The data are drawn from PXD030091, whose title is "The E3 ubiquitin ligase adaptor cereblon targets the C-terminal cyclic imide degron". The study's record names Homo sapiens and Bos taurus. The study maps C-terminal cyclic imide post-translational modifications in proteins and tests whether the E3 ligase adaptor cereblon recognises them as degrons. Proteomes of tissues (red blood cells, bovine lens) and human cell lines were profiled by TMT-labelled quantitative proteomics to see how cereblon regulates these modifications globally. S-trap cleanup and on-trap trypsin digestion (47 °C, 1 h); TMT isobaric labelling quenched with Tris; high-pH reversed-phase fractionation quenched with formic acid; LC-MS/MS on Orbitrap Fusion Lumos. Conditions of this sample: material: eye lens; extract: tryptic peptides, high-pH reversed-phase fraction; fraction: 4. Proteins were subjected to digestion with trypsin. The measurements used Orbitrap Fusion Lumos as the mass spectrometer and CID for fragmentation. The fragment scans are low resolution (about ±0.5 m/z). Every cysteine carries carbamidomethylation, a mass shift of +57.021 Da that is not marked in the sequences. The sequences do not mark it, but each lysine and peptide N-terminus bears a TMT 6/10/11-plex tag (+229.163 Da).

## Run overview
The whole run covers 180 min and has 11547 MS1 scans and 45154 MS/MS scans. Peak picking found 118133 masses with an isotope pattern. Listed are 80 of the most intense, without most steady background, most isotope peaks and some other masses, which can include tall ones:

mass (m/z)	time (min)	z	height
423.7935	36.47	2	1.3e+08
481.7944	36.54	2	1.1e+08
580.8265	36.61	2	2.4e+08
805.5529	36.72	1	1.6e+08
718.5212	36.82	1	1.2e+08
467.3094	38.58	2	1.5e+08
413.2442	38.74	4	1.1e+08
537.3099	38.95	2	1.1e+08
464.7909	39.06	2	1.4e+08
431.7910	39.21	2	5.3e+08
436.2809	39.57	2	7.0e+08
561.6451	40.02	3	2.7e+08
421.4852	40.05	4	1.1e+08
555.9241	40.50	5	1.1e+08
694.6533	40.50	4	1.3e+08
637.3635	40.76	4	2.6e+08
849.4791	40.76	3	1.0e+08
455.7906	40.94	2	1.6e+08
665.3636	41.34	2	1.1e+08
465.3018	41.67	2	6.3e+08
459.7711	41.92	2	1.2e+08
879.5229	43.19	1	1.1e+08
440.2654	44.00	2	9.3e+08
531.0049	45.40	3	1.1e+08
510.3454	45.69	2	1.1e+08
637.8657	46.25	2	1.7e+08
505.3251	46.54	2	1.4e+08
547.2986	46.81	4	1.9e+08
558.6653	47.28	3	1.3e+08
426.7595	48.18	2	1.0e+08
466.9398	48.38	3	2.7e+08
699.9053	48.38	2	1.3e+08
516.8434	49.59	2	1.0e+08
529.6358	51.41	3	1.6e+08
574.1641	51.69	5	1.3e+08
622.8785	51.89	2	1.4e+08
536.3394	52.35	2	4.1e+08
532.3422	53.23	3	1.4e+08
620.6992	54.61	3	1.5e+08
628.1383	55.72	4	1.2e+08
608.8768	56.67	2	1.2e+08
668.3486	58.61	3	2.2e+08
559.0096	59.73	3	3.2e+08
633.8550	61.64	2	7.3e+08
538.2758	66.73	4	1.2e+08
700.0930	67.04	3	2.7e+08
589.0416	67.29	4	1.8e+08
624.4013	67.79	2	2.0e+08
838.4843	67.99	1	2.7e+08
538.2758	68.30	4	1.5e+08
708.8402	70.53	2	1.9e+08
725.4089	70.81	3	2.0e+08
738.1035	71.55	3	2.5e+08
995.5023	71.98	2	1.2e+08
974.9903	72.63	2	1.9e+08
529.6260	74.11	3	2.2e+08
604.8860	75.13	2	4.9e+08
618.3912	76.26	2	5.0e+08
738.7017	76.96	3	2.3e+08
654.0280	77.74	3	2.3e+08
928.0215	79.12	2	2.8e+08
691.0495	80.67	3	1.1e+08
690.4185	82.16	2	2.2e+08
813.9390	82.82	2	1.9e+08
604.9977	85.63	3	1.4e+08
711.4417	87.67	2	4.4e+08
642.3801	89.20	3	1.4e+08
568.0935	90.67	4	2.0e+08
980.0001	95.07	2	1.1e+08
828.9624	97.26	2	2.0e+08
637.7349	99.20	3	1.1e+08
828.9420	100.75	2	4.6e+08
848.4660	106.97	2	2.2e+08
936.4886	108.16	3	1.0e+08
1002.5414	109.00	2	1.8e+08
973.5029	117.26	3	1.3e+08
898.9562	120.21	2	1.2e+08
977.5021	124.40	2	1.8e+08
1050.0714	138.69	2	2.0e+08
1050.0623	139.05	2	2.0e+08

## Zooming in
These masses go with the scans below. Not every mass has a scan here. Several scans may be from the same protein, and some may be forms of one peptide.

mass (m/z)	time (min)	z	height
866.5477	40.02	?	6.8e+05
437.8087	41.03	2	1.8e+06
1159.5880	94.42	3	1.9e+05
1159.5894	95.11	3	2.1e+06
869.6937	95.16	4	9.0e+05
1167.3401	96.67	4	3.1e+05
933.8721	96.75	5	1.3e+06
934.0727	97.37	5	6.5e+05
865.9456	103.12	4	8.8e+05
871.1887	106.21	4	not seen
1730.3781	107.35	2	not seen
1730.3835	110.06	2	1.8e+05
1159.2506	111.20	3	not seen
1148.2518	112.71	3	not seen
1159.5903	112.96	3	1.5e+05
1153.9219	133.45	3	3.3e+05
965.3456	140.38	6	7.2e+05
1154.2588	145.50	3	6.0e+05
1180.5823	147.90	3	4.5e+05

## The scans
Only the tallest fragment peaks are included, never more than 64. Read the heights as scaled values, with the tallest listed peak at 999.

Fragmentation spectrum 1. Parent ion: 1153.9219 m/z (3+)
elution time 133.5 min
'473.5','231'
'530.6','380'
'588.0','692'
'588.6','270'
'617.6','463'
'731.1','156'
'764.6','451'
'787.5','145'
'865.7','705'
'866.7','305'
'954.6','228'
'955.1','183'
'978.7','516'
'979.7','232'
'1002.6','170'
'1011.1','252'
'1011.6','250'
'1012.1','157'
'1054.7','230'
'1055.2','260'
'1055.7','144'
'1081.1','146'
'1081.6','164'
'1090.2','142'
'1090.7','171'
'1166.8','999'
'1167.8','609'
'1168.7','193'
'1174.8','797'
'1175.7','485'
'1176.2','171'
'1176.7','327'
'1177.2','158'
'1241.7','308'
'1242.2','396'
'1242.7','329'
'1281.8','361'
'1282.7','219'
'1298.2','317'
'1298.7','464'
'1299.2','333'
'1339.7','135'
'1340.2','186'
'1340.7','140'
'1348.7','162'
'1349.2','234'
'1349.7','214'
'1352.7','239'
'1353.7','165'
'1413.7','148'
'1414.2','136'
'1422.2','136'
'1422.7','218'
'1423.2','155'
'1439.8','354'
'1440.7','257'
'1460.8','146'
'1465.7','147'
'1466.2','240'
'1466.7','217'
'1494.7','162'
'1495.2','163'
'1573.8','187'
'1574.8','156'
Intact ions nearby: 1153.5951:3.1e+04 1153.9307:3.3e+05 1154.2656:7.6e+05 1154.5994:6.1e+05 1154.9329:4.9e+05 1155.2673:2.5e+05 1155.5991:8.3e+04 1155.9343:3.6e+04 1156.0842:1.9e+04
Proposed sequence: YRLPSNVDQSALSCSLSADGMLTFSGPK
Conf.: 0.99
Annotation:
- 1166.8: y9
- 1174.8: b8
- 865.7: y6
- 588.0: b8++
- 1167.8: y9 isotope
- 978.7: y7
- 1175.7: b8 isotope
- 617.6: y4
- 764.6: y5
- 530.6: y3
- 1281.8: y10
- 1439.8: y12
- 1298.2: b22++
- 1241.7: b21++
- 866.7: y6 isotope
- 1440.7: y12 isotope
- 1011.1: b16++
- 1466.2: b25++
- 1352.7: y11
- 979.7: y7 isotope
- 473.5: y2
- 1054.7: b17++
- 954.6: b15++
- 1282.7: y10 isotope
- 1176.2: b20++
- 1353.7: y11 isotope
- 1494.7: b26++
- 1348.7: b23++
- 731.1: b11++
- 1460.8: b11
- 1081.1: b18-H2O++
- 787.5: b12++
- 1090.2: b18++
- 1422.2: b24++

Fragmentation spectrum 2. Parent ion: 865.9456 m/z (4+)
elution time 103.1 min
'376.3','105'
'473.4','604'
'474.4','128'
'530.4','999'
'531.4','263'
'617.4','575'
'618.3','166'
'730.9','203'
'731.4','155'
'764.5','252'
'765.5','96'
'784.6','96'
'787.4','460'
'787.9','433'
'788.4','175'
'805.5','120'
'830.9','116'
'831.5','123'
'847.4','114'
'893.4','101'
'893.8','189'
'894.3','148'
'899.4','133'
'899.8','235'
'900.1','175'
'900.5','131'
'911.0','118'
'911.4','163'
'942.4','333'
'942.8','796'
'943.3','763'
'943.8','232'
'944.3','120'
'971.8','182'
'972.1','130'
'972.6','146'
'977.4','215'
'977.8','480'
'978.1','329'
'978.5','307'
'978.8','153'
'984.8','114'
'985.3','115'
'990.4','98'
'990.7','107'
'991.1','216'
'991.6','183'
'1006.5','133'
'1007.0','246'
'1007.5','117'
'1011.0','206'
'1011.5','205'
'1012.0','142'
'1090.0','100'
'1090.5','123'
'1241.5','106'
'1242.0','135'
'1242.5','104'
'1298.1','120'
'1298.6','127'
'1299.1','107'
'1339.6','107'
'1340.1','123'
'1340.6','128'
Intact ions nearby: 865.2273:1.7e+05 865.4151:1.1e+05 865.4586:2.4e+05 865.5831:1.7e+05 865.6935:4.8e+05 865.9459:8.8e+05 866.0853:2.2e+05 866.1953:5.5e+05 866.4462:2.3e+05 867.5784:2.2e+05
Proposed sequence: YRLPSNVDQSALSCSLSADGMLTFSGPK isolated at M+1
Conf.: 0.85
Annotation:
- 530.4: y3
- 473.4: y2
- 617.4: y4
- 787.4: b12++
- 978.5: y7
- 531.4: y3 isotope
- 764.5: y5
- 1011.0: b16++
- 730.9: b11++
- 618.3: y4 isotope
- 474.4: y2 isotope
- 1090.5: b18++
- 1298.1: b22++
- 911.0: b14++
- 830.9: b13++
- 1241.5: b21++ or y22-H2O++
- 376.3: y1
- 765.5: y5 isotope

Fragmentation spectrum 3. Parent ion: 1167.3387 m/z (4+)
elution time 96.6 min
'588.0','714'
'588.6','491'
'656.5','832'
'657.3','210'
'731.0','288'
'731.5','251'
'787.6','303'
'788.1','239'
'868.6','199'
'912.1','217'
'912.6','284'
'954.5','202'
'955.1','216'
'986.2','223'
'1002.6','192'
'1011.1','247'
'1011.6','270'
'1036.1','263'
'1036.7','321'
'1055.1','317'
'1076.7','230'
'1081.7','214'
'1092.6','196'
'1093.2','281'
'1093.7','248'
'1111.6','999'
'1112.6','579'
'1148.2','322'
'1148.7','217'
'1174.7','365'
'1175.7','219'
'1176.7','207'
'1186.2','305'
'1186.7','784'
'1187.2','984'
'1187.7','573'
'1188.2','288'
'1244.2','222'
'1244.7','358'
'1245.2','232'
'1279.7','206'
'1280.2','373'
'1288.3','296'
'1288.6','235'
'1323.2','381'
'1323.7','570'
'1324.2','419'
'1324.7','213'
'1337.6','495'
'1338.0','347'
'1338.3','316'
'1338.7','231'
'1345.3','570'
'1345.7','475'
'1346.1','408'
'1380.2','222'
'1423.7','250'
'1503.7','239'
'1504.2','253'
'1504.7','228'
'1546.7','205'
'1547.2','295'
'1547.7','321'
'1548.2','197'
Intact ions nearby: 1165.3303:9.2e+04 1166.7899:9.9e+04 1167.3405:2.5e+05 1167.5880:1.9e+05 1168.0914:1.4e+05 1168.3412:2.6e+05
Proposed sequence: YRLPSNVDQSALSCSLSADGMLTFSGPKIPSGVDAGHSER isolated at M+1
Conf.: 0.35
Competing matches: YR[+0.9840]LPSNVDQSALSCSLSADGMLTFSGPKIPSGVDAGHSER 0.25; YRLPSN[+0.9840]VDQSALSCSLSADGMLTFSGPKIPSGVDAGHSER 0.15; YRLPSNVDQ[+0.9840]SALSCSLSADGMLTFSGPKIPSGVDAGHSER 0.10
Annotation, taking the likeliest candidate:
- 1111.6: y11
- 656.5: y6
- 1186.7: y21++
- 588.0: b8++
- 1112.6: y11 isotope
- 1337.6: b34+++
- 1323.2: y24++
- 1174.7: b8
- 787.6: b12++
- 1547.2: y28++
- 731.0: b11++
- 1036.1: y18++
- 1423.7: y26++
- 1011.1: b16++
- 1503.7: y27++
- 1244.2: y22++
- 1175.7: b8 isotope
- 912.1: y16++
- 657.3: y6 isotope
- 1279.7: y23++
- 954.5: b15++
- 868.6: y15++
- 1092.6: y19++

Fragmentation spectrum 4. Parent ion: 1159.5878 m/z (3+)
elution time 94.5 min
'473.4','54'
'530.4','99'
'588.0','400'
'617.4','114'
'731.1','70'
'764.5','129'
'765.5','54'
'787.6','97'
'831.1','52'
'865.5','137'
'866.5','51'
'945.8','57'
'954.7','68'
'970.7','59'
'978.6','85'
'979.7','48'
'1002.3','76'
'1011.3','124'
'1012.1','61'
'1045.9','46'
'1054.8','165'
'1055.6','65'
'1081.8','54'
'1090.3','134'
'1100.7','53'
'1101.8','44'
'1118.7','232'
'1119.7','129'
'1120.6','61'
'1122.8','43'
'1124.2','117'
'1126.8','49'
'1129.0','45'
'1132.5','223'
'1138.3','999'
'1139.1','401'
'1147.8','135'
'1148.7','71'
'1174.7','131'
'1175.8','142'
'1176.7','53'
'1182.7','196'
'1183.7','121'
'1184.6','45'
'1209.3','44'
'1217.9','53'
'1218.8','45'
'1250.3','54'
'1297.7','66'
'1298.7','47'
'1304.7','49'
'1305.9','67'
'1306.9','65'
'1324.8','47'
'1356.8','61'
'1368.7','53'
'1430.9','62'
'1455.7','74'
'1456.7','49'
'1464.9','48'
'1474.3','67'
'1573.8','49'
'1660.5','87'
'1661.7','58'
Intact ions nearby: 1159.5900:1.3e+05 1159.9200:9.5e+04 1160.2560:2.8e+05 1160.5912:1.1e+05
Proposed sequence: YRLPSNVDQSALSCSLSADGM[+15.9949]LTFSGPK isolated at M+1
Conf.: 0.75
Competing matches: YRLPSN[+0.9840]VDQSALSCSLSADGM[+15.9949]LTFSGPK 0.05; YRLPSNVDQ[+0.9840]SALSCSLSADGM[+15.9949]LTFSGPK 0.05
Annotation, taking the likeliest candidate:
- 588.0: b8++
- 1182.7: y9
- 1054.8: b17++
- 865.5: y6
- 1147.8: b19++
- 1090.3: b18++
- 1174.7: b8
- 764.5: y5
- 1011.3: b16++
- 1183.7: y9 isotope
- 617.4: y4
- 530.4: y3
- 787.6: b12++
- 978.6: y7
- 1455.7: y12
- 731.1: b11++
- 954.7: b15++
- 1297.7: y10
- 1356.8: b23++
- 765.5: y5 isotope
- 473.4: y2
- 1368.7: y11
- 831.1: b13++
- 866.5: y6 isotope
- 1456.7: y12 isotope
- 1573.8: b12
- 979.7: y7 isotope
- 1298.7: y10 isotope
- 1209.3: y21++

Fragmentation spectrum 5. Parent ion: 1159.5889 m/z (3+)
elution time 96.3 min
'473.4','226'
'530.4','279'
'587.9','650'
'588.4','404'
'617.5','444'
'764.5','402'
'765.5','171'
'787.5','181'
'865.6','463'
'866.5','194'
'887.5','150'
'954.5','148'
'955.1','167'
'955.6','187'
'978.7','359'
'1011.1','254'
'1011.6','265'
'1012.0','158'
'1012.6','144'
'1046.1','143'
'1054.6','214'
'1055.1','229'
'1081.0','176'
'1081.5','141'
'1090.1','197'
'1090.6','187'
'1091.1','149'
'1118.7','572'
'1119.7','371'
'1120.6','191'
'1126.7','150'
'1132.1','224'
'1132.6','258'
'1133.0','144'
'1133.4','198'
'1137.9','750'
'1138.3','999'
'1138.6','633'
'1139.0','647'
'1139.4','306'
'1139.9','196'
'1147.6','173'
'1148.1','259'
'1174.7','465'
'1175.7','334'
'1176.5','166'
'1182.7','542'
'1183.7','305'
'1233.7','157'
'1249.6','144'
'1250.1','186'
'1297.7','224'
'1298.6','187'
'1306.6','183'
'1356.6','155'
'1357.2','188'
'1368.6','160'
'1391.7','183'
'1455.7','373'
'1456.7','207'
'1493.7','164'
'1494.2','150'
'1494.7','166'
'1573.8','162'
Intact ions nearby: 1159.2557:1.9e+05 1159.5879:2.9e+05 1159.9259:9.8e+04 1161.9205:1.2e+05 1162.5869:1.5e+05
Proposed sequence: YRLPSNVDQSALSCSLSADGM[+15.9949]LTFSGPK isolated at M+1
Conf.: 0.75
Competing matches: YRLPSN[+0.9840]VDQSALSCSLSADGM[+15.9949]LTFSGPK 0.05
Annotation, taking the likeliest candidate:
- 587.9: b8++
- 1138.6: b19-H2O++
- 1182.7: y9
- 1174.7: b8
- 865.6: y6
- 617.5: y4
- 764.5: y5
- 1455.7: y12
- 978.7: y7
- 1175.7: b8 isotope
- 1183.7: y9 isotope
- 530.4: y3
- 1011.1: b16++
- 473.4: y2
- 1297.7: y10
- 1054.6: b17++
- 1456.7: y12 isotope
- 1090.1: b18++
- 866.5: y6 isotope
- 1298.6: y10 isotope
- 787.5: b12++
- 1147.6: b19++
- 765.5: y5 isotope
- 1573.8: b12
- 1368.6: y11
- 1356.6: b23++
- 954.5: b15++
- 1249.6: b21++ or y22-H2O++

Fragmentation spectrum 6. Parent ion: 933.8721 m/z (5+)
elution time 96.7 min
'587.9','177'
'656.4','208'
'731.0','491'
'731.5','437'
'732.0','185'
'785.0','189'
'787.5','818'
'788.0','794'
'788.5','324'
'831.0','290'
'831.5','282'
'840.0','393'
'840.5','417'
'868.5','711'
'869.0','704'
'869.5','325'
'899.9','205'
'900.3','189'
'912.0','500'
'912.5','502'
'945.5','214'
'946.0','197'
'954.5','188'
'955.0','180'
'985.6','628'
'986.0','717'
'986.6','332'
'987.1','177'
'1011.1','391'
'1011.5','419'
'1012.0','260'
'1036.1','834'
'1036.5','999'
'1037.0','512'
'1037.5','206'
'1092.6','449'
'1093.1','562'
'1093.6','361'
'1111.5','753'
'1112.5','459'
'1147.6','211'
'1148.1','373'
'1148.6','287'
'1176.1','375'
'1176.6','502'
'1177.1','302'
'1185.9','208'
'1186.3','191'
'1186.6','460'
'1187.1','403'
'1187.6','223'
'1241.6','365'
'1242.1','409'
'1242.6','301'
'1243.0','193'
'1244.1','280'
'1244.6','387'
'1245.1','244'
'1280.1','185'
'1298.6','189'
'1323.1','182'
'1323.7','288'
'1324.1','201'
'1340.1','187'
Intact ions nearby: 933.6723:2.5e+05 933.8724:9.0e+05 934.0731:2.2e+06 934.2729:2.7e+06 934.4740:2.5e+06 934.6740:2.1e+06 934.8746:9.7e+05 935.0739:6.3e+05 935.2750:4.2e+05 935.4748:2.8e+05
Compared with scan 1, this peptide measures about 1205.58 Da heavier. Shared peaks include scan 1's b8++, b11++, b12++, b15++, b16++, b20++, b21++ and b22++.
Proposed sequence: YRLPSNVDQSALSCSLSADGMLTFSGPKIPSGVDAGHSER
Conf.: 0.99
Annotation:
- 787.5: b12++
- 1111.5: y11
- 1176.6: b20++
- 731.0: b11++
- 1186.6: y21++
- 1112.5: y11 isotope
- 1242.1: b21++
- 1011.1: b16++
- 1244.6: y22++
- 831.0: b13++
- 1323.7: y24++
- 1147.6: b19++
- 656.4: y6
- 1298.6: b22++
- 954.5: b15++
- 1280.1: y23++
- 587.9: b8++

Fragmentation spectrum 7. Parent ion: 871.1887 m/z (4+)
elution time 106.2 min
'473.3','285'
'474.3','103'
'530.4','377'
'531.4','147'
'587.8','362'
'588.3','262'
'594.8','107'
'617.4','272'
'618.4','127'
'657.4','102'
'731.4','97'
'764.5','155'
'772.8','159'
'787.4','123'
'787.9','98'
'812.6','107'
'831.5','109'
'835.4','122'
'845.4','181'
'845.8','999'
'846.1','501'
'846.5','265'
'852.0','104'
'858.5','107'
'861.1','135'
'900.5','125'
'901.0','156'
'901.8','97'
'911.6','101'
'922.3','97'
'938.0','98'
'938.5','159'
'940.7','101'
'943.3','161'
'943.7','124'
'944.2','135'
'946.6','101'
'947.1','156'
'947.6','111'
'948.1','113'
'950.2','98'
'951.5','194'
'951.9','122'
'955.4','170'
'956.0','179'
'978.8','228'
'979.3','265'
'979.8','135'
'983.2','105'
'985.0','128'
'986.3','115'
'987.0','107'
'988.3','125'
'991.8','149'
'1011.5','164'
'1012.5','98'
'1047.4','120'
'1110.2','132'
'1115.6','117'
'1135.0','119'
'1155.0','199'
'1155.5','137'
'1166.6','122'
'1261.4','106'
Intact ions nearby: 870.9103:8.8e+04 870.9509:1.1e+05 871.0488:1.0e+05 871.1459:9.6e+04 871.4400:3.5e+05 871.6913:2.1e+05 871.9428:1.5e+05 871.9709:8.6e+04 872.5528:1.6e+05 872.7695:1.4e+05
Compared with scan 1, this peptide measures about 21.98 Da heavier. Shared peaks include that scan's b8++, b12++, y2, y3, y4, y5 and y9.
Proposed sequence: YRLPSNVDQSALSCSLSADGMLTFSGPK and a sodium ion in place of a proton (+21.982 Da), position not fixed by the fragments
Conf.: 0.90
Annotation:
- 530.4: y3
- 587.8: b8++
- 473.3: y2
- 617.4: y4
- 846.5: b5
- 764.5: y5
- 618.4: y4 isotope
- 787.4: b12++
- 1166.6: y9
- 831.5: y14++
- 474.3: y2 isotope
- 911.6: y15++

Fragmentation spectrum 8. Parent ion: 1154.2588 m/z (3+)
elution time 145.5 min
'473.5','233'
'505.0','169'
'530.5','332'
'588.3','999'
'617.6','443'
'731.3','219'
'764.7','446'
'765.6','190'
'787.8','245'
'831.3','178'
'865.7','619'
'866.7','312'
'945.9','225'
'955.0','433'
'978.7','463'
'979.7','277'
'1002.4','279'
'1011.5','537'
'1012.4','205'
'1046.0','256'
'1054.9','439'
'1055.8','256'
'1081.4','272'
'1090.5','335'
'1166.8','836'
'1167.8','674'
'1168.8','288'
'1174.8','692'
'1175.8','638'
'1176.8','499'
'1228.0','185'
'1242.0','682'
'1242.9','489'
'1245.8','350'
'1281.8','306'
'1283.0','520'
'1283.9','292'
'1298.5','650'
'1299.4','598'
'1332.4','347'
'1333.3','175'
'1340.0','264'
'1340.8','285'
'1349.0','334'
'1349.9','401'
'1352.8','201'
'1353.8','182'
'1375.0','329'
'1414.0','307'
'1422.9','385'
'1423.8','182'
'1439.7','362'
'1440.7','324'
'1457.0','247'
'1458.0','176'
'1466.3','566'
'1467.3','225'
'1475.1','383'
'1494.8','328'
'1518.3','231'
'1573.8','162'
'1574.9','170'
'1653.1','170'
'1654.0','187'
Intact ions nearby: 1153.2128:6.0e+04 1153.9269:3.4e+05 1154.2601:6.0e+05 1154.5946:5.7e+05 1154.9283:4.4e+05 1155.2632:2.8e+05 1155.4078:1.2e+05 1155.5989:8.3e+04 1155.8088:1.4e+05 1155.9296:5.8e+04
Relative to scan 1, the neutral mass is about 1.01 Da heavier. Recurring here: scan 1's y3, y4, y5, y6, y7, y9, y10 and y11.
Proposed sequence: YRLPSN[+0.9840]VDQSALSCSLSADGMLTFSGPK
Conf.: 0.65
Competing matches: YRLPSNVDQ[+0.9840]SALSCSLSADGMLTFSGPK 0.15; YR[+0.9840]LPSNVDQSALSCSLSADGMLTFSGPK 0.10
Too few site-determining ions to place the modification firmly.
Annotation, taking the likeliest candidate:
- 1166.8: y9
- 1167.8: y9 isotope
- 865.7: y6
- 1466.3: b25++
- 978.7: y7
- 764.7: y5
- 617.6: y4
- 955.0: b15++
- 1422.9: b24++
- 530.5: y3
- 1494.8: b26++
- 866.7: y6 isotope
- 1414.0: b24-H2O++
- 1281.8: y10
- 979.7: y7 isotope
- 1457.0: y26++
- 473.5: y2
- 1352.8: y11
- 765.6: y5 isotope
- 1353.8: y11 isotope

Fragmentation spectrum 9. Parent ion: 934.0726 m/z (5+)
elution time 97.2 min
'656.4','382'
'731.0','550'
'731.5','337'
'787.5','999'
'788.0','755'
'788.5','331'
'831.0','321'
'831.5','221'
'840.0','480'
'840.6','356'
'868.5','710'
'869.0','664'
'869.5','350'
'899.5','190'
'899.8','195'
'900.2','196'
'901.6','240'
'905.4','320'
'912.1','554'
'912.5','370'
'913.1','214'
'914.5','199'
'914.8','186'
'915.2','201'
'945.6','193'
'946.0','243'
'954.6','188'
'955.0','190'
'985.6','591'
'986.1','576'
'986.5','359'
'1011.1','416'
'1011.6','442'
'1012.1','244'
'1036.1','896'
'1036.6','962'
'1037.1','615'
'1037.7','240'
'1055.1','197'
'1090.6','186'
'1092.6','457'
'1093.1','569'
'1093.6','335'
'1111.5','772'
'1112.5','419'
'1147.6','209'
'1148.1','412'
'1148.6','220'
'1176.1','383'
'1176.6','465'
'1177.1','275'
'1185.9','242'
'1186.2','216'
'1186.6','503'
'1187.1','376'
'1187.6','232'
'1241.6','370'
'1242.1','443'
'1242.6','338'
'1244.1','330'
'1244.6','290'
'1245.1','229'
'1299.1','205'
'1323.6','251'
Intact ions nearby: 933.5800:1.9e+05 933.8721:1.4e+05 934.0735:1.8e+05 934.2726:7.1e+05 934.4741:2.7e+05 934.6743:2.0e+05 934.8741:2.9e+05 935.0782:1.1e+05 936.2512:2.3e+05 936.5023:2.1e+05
Relative to scan 6, the neutral mass is about 1.00 Da heavier. The peaks in common include that scan's b20++, b21++, b22++, y6, y11, y21++, y22++ and y24++.
Proposed sequence: YR[+0.9840]LPSNVDQSALSCSLSADGMLTFSGPKIPSGVDAGHSER
Conf.: 0.60
Competing matches: YRLPSN[+0.9840]VDQSALSCSLSADGMLTFSGPKIPSGVDAGHSER 0.10; YRLPSNVDQSALSCSLSADGMLTFSGPKIPSGVDAGHSER isolated at M+1 0.10; YRLPSNVDQ[+0.9840]SALSCSLSADGMLTFSGPKIPSGVDAGHSER 0.05
Annotation, taking the likeliest candidate:
- 1111.5: y11
- 788.0: b12++
- 1186.6: y21++
- 1176.6: b20++
- 1242.1: b21++
- 1011.6: b16++
- 1112.5: y11 isotope
- 656.4: y6
- 731.5: b11++
- 1244.1: y22++
- 1323.6: y24++
- 831.5: b13++
- 1299.1: b22++
- 1055.1: b17++
- 955.0: b15++
- 1090.6: b18++

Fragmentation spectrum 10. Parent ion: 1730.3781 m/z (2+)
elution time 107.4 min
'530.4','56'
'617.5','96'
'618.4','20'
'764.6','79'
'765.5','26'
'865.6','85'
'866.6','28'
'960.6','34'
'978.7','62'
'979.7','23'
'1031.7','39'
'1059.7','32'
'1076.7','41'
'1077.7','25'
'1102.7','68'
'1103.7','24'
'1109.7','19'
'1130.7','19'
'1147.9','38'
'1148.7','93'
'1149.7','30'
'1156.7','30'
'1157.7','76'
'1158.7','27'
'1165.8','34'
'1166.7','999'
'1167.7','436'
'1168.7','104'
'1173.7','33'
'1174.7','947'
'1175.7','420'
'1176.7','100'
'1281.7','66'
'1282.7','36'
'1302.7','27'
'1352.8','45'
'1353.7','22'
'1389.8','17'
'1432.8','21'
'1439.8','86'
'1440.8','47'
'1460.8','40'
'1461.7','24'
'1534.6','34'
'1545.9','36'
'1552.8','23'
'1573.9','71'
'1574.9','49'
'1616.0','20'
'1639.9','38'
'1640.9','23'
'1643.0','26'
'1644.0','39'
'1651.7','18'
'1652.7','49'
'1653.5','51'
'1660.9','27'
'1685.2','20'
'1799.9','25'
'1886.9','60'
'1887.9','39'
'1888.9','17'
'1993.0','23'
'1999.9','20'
Same neutral mass as scan 1, at another charge, but 26 min earlier. Shared peaks include scan 1's y4, y5, y6, y7, y9, y10, y11 and y12.
Proposed sequence: YRLPSNVDQSALSCSLSADGMLTFSGPK
Conf.: 0.99
Annotation:
- 1166.7: y9
- 1174.7: b8
- 1167.7: y9 isotope
- 1175.7: b8 isotope
- 617.5: y4
- 1148.7: y9-H2O
- 1439.8: y12
- 865.6: y6
- 764.6: y5
- 1157.7: b8-NH3
- 1573.9: b12
- 1281.7: y10
- 978.7: y7
- 1886.9: y16
- 530.4: y3
- 1574.9: b12 isotope
- 1440.8: y12 isotope
- 1352.8: y11
- 1460.8: b11
- 1031.7: a7
- 1644.0: b13-NH3
- 1887.9: y16 isotope
- 1639.9: y14
- 1282.7: y10 isotope
- 1545.9: a12
- 1059.7: b7
- 1156.7: b8-H2O
- 866.6: y6 isotope
- 1158.7: b8-NH3 isotope
- 1660.9: b13
- 1302.7: b9
- 1643.0: b13-H2O
- 765.5: y5 isotope
- 1799.9: y15
- 1461.7: b11 isotope
- 1640.9: y14 isotope
- 1552.8: y13
- 979.7: y7 isotope
- 1353.7: y11 isotope
- 1432.8: a11
- 618.4: y4 isotope
- 1109.7: y8
- 1389.8: b10

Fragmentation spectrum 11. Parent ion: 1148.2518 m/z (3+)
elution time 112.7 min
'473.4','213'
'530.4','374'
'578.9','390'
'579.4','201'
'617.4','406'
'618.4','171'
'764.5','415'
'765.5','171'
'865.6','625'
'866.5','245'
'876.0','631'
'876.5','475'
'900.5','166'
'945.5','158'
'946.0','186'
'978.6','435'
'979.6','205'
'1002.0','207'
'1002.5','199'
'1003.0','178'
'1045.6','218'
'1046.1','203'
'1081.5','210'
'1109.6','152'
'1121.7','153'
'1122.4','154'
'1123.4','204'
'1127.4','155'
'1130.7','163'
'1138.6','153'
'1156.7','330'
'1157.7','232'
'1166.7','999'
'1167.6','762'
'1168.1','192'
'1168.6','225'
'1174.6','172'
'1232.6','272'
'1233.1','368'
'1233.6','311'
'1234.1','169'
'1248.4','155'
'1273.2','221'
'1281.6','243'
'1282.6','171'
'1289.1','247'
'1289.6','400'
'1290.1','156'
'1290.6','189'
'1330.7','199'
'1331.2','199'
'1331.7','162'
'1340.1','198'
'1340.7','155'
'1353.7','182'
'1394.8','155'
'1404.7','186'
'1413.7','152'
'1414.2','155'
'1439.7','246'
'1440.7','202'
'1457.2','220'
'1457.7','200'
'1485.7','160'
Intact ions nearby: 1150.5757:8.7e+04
Compared with scan 10, the neutral mass is about 17.01 Da lighter. Shared peaks include scan 10's y4, y5, y6, y7, y8, y9, y10 and y12.
Proposed sequence: YRLPSN[-17.0265]VDQSALSCSLSADGMLTFSGPK
Conf.: 0.55
Competing matches: YRLPSNVDQ[-17.0265]SALSCSLSADGMLTFSGPK 0.15
Too few site-determining ions to place the modification firmly.
Annotation, taking the likeliest candidate:
- 1166.7: y9
- 865.6: y6
- 978.6: y7
- 764.5: y5
- 617.4: y4
- 1289.6: b22++
- 530.4: y3
- 1233.1: b21++
- 1439.7: y12
- 866.5: y6 isotope
- 1281.6: y10
- 1457.2: b25++
- 473.4: y2
- 1081.5: b18++
- 979.6: y7 isotope
- 1046.1: b17++
- 1440.7: y12 isotope
- 579.4: b8++
- 1002.5: b16++
- 1331.2: b23-H2O++
- 1340.1: b23++
- 946.0: b15++
- 1282.6: y10 isotope
- 765.5: y5 isotope
- 618.4: y4 isotope
- 900.5: y15++
- 1485.7: b26++
- 1109.6: y8
- 1413.7: b24++

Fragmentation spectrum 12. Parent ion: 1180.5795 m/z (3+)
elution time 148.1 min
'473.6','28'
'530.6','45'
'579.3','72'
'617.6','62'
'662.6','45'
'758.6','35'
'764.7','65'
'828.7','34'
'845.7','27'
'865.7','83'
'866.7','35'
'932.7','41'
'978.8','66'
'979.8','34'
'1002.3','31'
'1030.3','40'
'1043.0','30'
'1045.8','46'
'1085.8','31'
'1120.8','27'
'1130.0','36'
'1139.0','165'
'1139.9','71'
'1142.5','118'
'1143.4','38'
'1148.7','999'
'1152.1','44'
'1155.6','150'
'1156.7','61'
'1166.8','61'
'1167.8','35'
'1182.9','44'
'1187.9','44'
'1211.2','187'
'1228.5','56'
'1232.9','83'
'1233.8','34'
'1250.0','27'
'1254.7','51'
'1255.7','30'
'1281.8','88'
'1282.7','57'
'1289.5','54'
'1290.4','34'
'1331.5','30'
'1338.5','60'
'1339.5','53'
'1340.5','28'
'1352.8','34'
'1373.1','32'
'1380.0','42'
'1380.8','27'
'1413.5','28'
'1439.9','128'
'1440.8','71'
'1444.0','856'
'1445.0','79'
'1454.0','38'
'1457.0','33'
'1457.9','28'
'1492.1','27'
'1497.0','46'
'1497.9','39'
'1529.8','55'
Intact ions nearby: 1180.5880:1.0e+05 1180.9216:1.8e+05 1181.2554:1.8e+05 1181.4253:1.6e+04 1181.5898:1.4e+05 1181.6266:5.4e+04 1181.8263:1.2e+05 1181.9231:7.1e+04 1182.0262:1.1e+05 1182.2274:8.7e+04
Proposed sequence: unassigned

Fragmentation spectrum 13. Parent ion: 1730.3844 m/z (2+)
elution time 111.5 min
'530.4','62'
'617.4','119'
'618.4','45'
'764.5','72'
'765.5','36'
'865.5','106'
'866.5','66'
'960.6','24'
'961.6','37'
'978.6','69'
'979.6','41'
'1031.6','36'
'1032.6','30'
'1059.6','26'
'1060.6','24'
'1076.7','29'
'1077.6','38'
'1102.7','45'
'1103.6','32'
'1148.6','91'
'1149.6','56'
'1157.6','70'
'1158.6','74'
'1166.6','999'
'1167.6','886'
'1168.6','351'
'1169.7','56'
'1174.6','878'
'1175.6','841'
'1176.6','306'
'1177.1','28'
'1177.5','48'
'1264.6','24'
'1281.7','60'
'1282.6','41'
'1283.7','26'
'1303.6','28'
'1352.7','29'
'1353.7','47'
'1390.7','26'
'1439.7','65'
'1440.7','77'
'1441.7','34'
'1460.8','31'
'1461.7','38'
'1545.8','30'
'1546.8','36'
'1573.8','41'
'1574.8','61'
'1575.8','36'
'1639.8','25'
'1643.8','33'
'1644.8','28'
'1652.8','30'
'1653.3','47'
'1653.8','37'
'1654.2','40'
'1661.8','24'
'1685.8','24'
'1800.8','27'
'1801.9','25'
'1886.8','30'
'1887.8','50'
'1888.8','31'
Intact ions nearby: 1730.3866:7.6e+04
The same neutral mass as scan 1, at another charge, but 22 min earlier. Shared peaks include that scan's y4, y5, y6, y7, y9, y10, y11 and y12.
Proposed sequence: YRLPSNVDQSALSCSLSADGMLTFSGPK
Conf.: 0.99
Annotation:
- 1166.6: y9
- 1167.6: y9 isotope
- 1174.6: b8
- 617.4: y4
- 865.5: y6
- 1148.6: y9-H2O
- 764.5: y5
- 1157.6: b8-NH3
- 978.6: y7
- 866.5: y6 isotope
- 1439.7: y12
- 530.4: y3
- 1281.7: y10
- 618.4: y4 isotope
- 1573.8: b12
- 979.6: y7 isotope
- 1282.6: y10 isotope
- 961.6: y7-NH3
- 1031.6: a7
- 765.5: y5 isotope
- 1643.8: b13-NH3
- 1460.8: b11
- 1545.8: a12
- 1352.7: y11
- 1644.8: b13-NH3 isotope
- 1059.6: b7
- 1639.8: y14
- 1264.6: y10-NH3

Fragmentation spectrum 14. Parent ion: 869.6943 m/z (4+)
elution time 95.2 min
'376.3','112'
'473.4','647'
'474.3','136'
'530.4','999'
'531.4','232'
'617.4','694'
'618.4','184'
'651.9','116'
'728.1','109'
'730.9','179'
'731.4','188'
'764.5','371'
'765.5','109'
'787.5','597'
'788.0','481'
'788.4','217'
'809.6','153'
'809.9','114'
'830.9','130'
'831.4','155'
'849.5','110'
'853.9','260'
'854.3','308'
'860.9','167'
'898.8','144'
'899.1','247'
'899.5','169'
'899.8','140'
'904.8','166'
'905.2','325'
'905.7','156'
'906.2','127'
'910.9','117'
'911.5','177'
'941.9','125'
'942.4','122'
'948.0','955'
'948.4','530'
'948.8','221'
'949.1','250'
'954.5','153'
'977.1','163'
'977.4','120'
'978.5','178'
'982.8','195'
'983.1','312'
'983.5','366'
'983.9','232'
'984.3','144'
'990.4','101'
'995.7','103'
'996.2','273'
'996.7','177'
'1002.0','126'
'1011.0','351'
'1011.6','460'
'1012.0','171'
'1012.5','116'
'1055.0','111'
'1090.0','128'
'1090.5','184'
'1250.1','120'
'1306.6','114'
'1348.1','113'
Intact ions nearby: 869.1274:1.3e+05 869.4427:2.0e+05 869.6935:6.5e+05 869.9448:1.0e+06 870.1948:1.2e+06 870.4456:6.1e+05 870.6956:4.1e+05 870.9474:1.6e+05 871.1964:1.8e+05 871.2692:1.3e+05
Relative to scan 13, the neutral mass is about 15.99 Da heavier. Recurring here: scan 13's y3, y4, y5 and y7.
Proposed sequence: YRLPSNVDQSALSCSLSADGM[+15.9949]LTFSGPK
Conf.: 0.99
Annotation:
- 530.4: y3
- 617.4: y4
- 473.4: y2
- 787.5: b12++
- 764.5: y5
- 1011.0: b16++
- 1090.5: b18++
- 618.4: y4 isotope
- 730.9: b11++
- 978.5: y7
- 954.5: b15++
- 474.3: y2 isotope
- 830.9: b13++
- 910.9: b14++
- 651.9: b9++
- 1306.6: b22++ or y23-H2O++
- 376.3: y1
- 1055.0: b17++
- 765.5: y5 isotope

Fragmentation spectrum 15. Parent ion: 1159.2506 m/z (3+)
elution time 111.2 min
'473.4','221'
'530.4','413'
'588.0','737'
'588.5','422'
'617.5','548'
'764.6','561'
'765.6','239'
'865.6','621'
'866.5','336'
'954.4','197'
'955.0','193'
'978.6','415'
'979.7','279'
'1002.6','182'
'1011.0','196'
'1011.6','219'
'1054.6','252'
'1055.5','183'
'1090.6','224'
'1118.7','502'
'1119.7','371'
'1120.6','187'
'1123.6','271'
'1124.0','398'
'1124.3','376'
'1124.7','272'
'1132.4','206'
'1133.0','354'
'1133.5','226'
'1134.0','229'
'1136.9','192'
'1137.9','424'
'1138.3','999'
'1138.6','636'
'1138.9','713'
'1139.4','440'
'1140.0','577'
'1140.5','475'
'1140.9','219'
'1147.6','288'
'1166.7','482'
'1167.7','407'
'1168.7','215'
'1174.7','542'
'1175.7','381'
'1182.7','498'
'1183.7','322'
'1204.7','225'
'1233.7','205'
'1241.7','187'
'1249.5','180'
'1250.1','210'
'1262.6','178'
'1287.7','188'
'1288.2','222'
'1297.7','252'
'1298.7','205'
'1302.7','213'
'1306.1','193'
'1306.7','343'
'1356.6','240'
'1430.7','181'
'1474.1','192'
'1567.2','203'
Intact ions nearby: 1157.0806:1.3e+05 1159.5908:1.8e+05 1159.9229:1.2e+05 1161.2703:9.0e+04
The same neutral mass as scan 14, at another charge, but 16 min later. Shared peaks include scan 14's b15++, b16++, b17++, y2, y3, y4, y5 and y7.
Proposed sequence: YRLPSNVDQSALSCSLSADGM[+15.9949]LTFSGPK
Conf.: 0.99
Annotation:
- 588.0: b8++
- 1138.6: b19-H2O++
- 865.6: y6
- 764.6: y5
- 617.5: y4
- 1174.7: b8
- 1182.7: y9
- 978.6: y7
- 530.4: y3
- 1175.7: b8 isotope
- 866.5: y6 isotope
- 1183.7: y9 isotope
- 1147.6: b19++
- 979.7: y7 isotope
- 1054.6: b17++
- 1297.7: y10
- 1356.6: b23++
- 765.6: y5 isotope
- 473.4: y2
- 1302.7: b9
- 1298.7: y10 isotope
- 954.4: b15++
- 1011.0: b16++
- 1306.1: b22++
- 1474.1: b25++
- 1249.5: b21++ or y22-H2O++

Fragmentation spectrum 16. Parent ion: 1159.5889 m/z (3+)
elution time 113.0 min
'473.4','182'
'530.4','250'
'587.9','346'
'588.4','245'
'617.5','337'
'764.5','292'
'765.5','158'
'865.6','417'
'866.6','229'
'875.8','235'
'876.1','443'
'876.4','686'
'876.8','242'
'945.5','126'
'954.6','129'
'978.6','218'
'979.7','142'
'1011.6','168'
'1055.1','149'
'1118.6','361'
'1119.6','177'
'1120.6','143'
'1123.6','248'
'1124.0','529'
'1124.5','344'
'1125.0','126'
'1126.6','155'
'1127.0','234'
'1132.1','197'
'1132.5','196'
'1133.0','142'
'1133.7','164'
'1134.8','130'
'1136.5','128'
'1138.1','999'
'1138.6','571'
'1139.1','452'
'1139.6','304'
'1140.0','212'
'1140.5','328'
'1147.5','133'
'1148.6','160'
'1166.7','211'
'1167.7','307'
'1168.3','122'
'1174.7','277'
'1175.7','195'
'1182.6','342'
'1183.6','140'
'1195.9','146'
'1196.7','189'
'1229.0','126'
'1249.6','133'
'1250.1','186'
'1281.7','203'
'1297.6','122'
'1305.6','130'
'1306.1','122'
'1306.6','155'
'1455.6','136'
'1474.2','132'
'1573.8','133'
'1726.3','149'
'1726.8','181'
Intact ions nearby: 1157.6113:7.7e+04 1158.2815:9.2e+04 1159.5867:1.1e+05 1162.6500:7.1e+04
Proposed sequence: YRLPSNVDQSALSCSLSADGM[+15.9949]LTFSGPK isolated at M+1
Conf.: 0.25
Competing matches: YRLPSN[+0.9840]VDQSALSCSLSADGM[+15.9949]LTFSGPK 0.05; YRLPSNVDQ[+0.9840]SALSCSLSADGM[+15.9949]LTFSGPK 0.05
Annotation, taking the likeliest candidate:
- 1138.6: b19-H2O++
- 865.6: y6
- 587.9: b8++
- 1182.6: y9
- 617.5: y4
- 764.5: y5
- 1174.7: b8
- 530.4: y3
- 866.6: y6 isotope
- 978.6: y7
- 1175.7: b8 isotope
- 473.4: y2
- 765.5: y5 isotope
- 979.7: y7 isotope
- 1183.6: y9 isotope
- 1249.6: b21++ or y22-H2O++
- 1573.8: b12
- 1147.5: b19++
- 1474.2: b25++
- 954.6: b15++
- 945.5: b15-H2O++
- 1297.6: y10
- 1306.1: b22++

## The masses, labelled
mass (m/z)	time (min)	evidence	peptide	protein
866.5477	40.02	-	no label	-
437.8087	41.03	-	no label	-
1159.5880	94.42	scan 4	YRLPSNVDQSALSCSLSADGM[+15.9949]LTFSGPK isolated at M+1 (modification uncertain)	CRYAA
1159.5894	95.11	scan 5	YRLPSNVDQSALSCSLSADGM[+15.9949]LTFSGPK isolated at M+1 (uncertain)	CRYAA, if the peptide is right
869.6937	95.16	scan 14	YRLPSNVDQSALSCSLSADGM[+15.9949]LTFSGPK	CRYAA
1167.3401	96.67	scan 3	YRLPSNVDQSALSCSLSADGMLTFSGPKIPSGVDAGHSER isolated at M+1 (modification uncertain)	CRYAA
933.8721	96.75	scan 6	YRLPSNVDQSALSCSLSADGMLTFSGPKIPSGVDAGHSER	CRYAA
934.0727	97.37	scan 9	YR[+0.9840]LPSNVDQSALSCSLSADGMLTFSGPKIPSGVDAGHSER (modification uncertain)	CRYAA
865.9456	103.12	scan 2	YRLPSNVDQSALSCSLSADGMLTFSGPK isolated at M+1	CRYAA
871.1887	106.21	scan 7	YRLPSNVDQSALSCSLSADGMLTFSGPK and a sodium ion in place of a proton (+21.982 Da), position not fixed by the fragments	CRYAA
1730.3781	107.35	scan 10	YRLPSNVDQSALSCSLSADGMLTFSGPK	CRYAA
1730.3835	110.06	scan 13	YRLPSNVDQSALSCSLSADGMLTFSGPK	CRYAA
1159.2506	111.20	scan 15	YRLPSNVDQSALSCSLSADGM[+15.9949]LTFSGPK	CRYAA
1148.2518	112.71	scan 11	YRLPSN[-17.0265]VDQSALSCSLSADGMLTFSGPK (uncertain)	CRYAA, if the peptide is right
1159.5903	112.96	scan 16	YRLPSNVDQSALSCSLSADGM[+15.9949]LTFSGPK isolated at M+1 (only a guess)	CRYAA, if the peptide is right
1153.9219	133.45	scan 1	YRLPSNVDQSALSCSLSADGMLTFSGPK	CRYAA
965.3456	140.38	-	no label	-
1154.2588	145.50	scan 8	YRLPSN[+0.9840]VDQSALSCSLSADGMLTFSGPK (site uncertain)	CRYAA
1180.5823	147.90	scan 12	no label	-

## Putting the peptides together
- Scans 1, 2, 3, 4, 6, 7, 8, 9, 10, 13, 14 and 15: 2 peptides of Alpha-crystallin A chain (CRYAA, P02470). These scans cover residues 118-157 of its 173 residues. Scans 5, 11 and 16 may belong here too.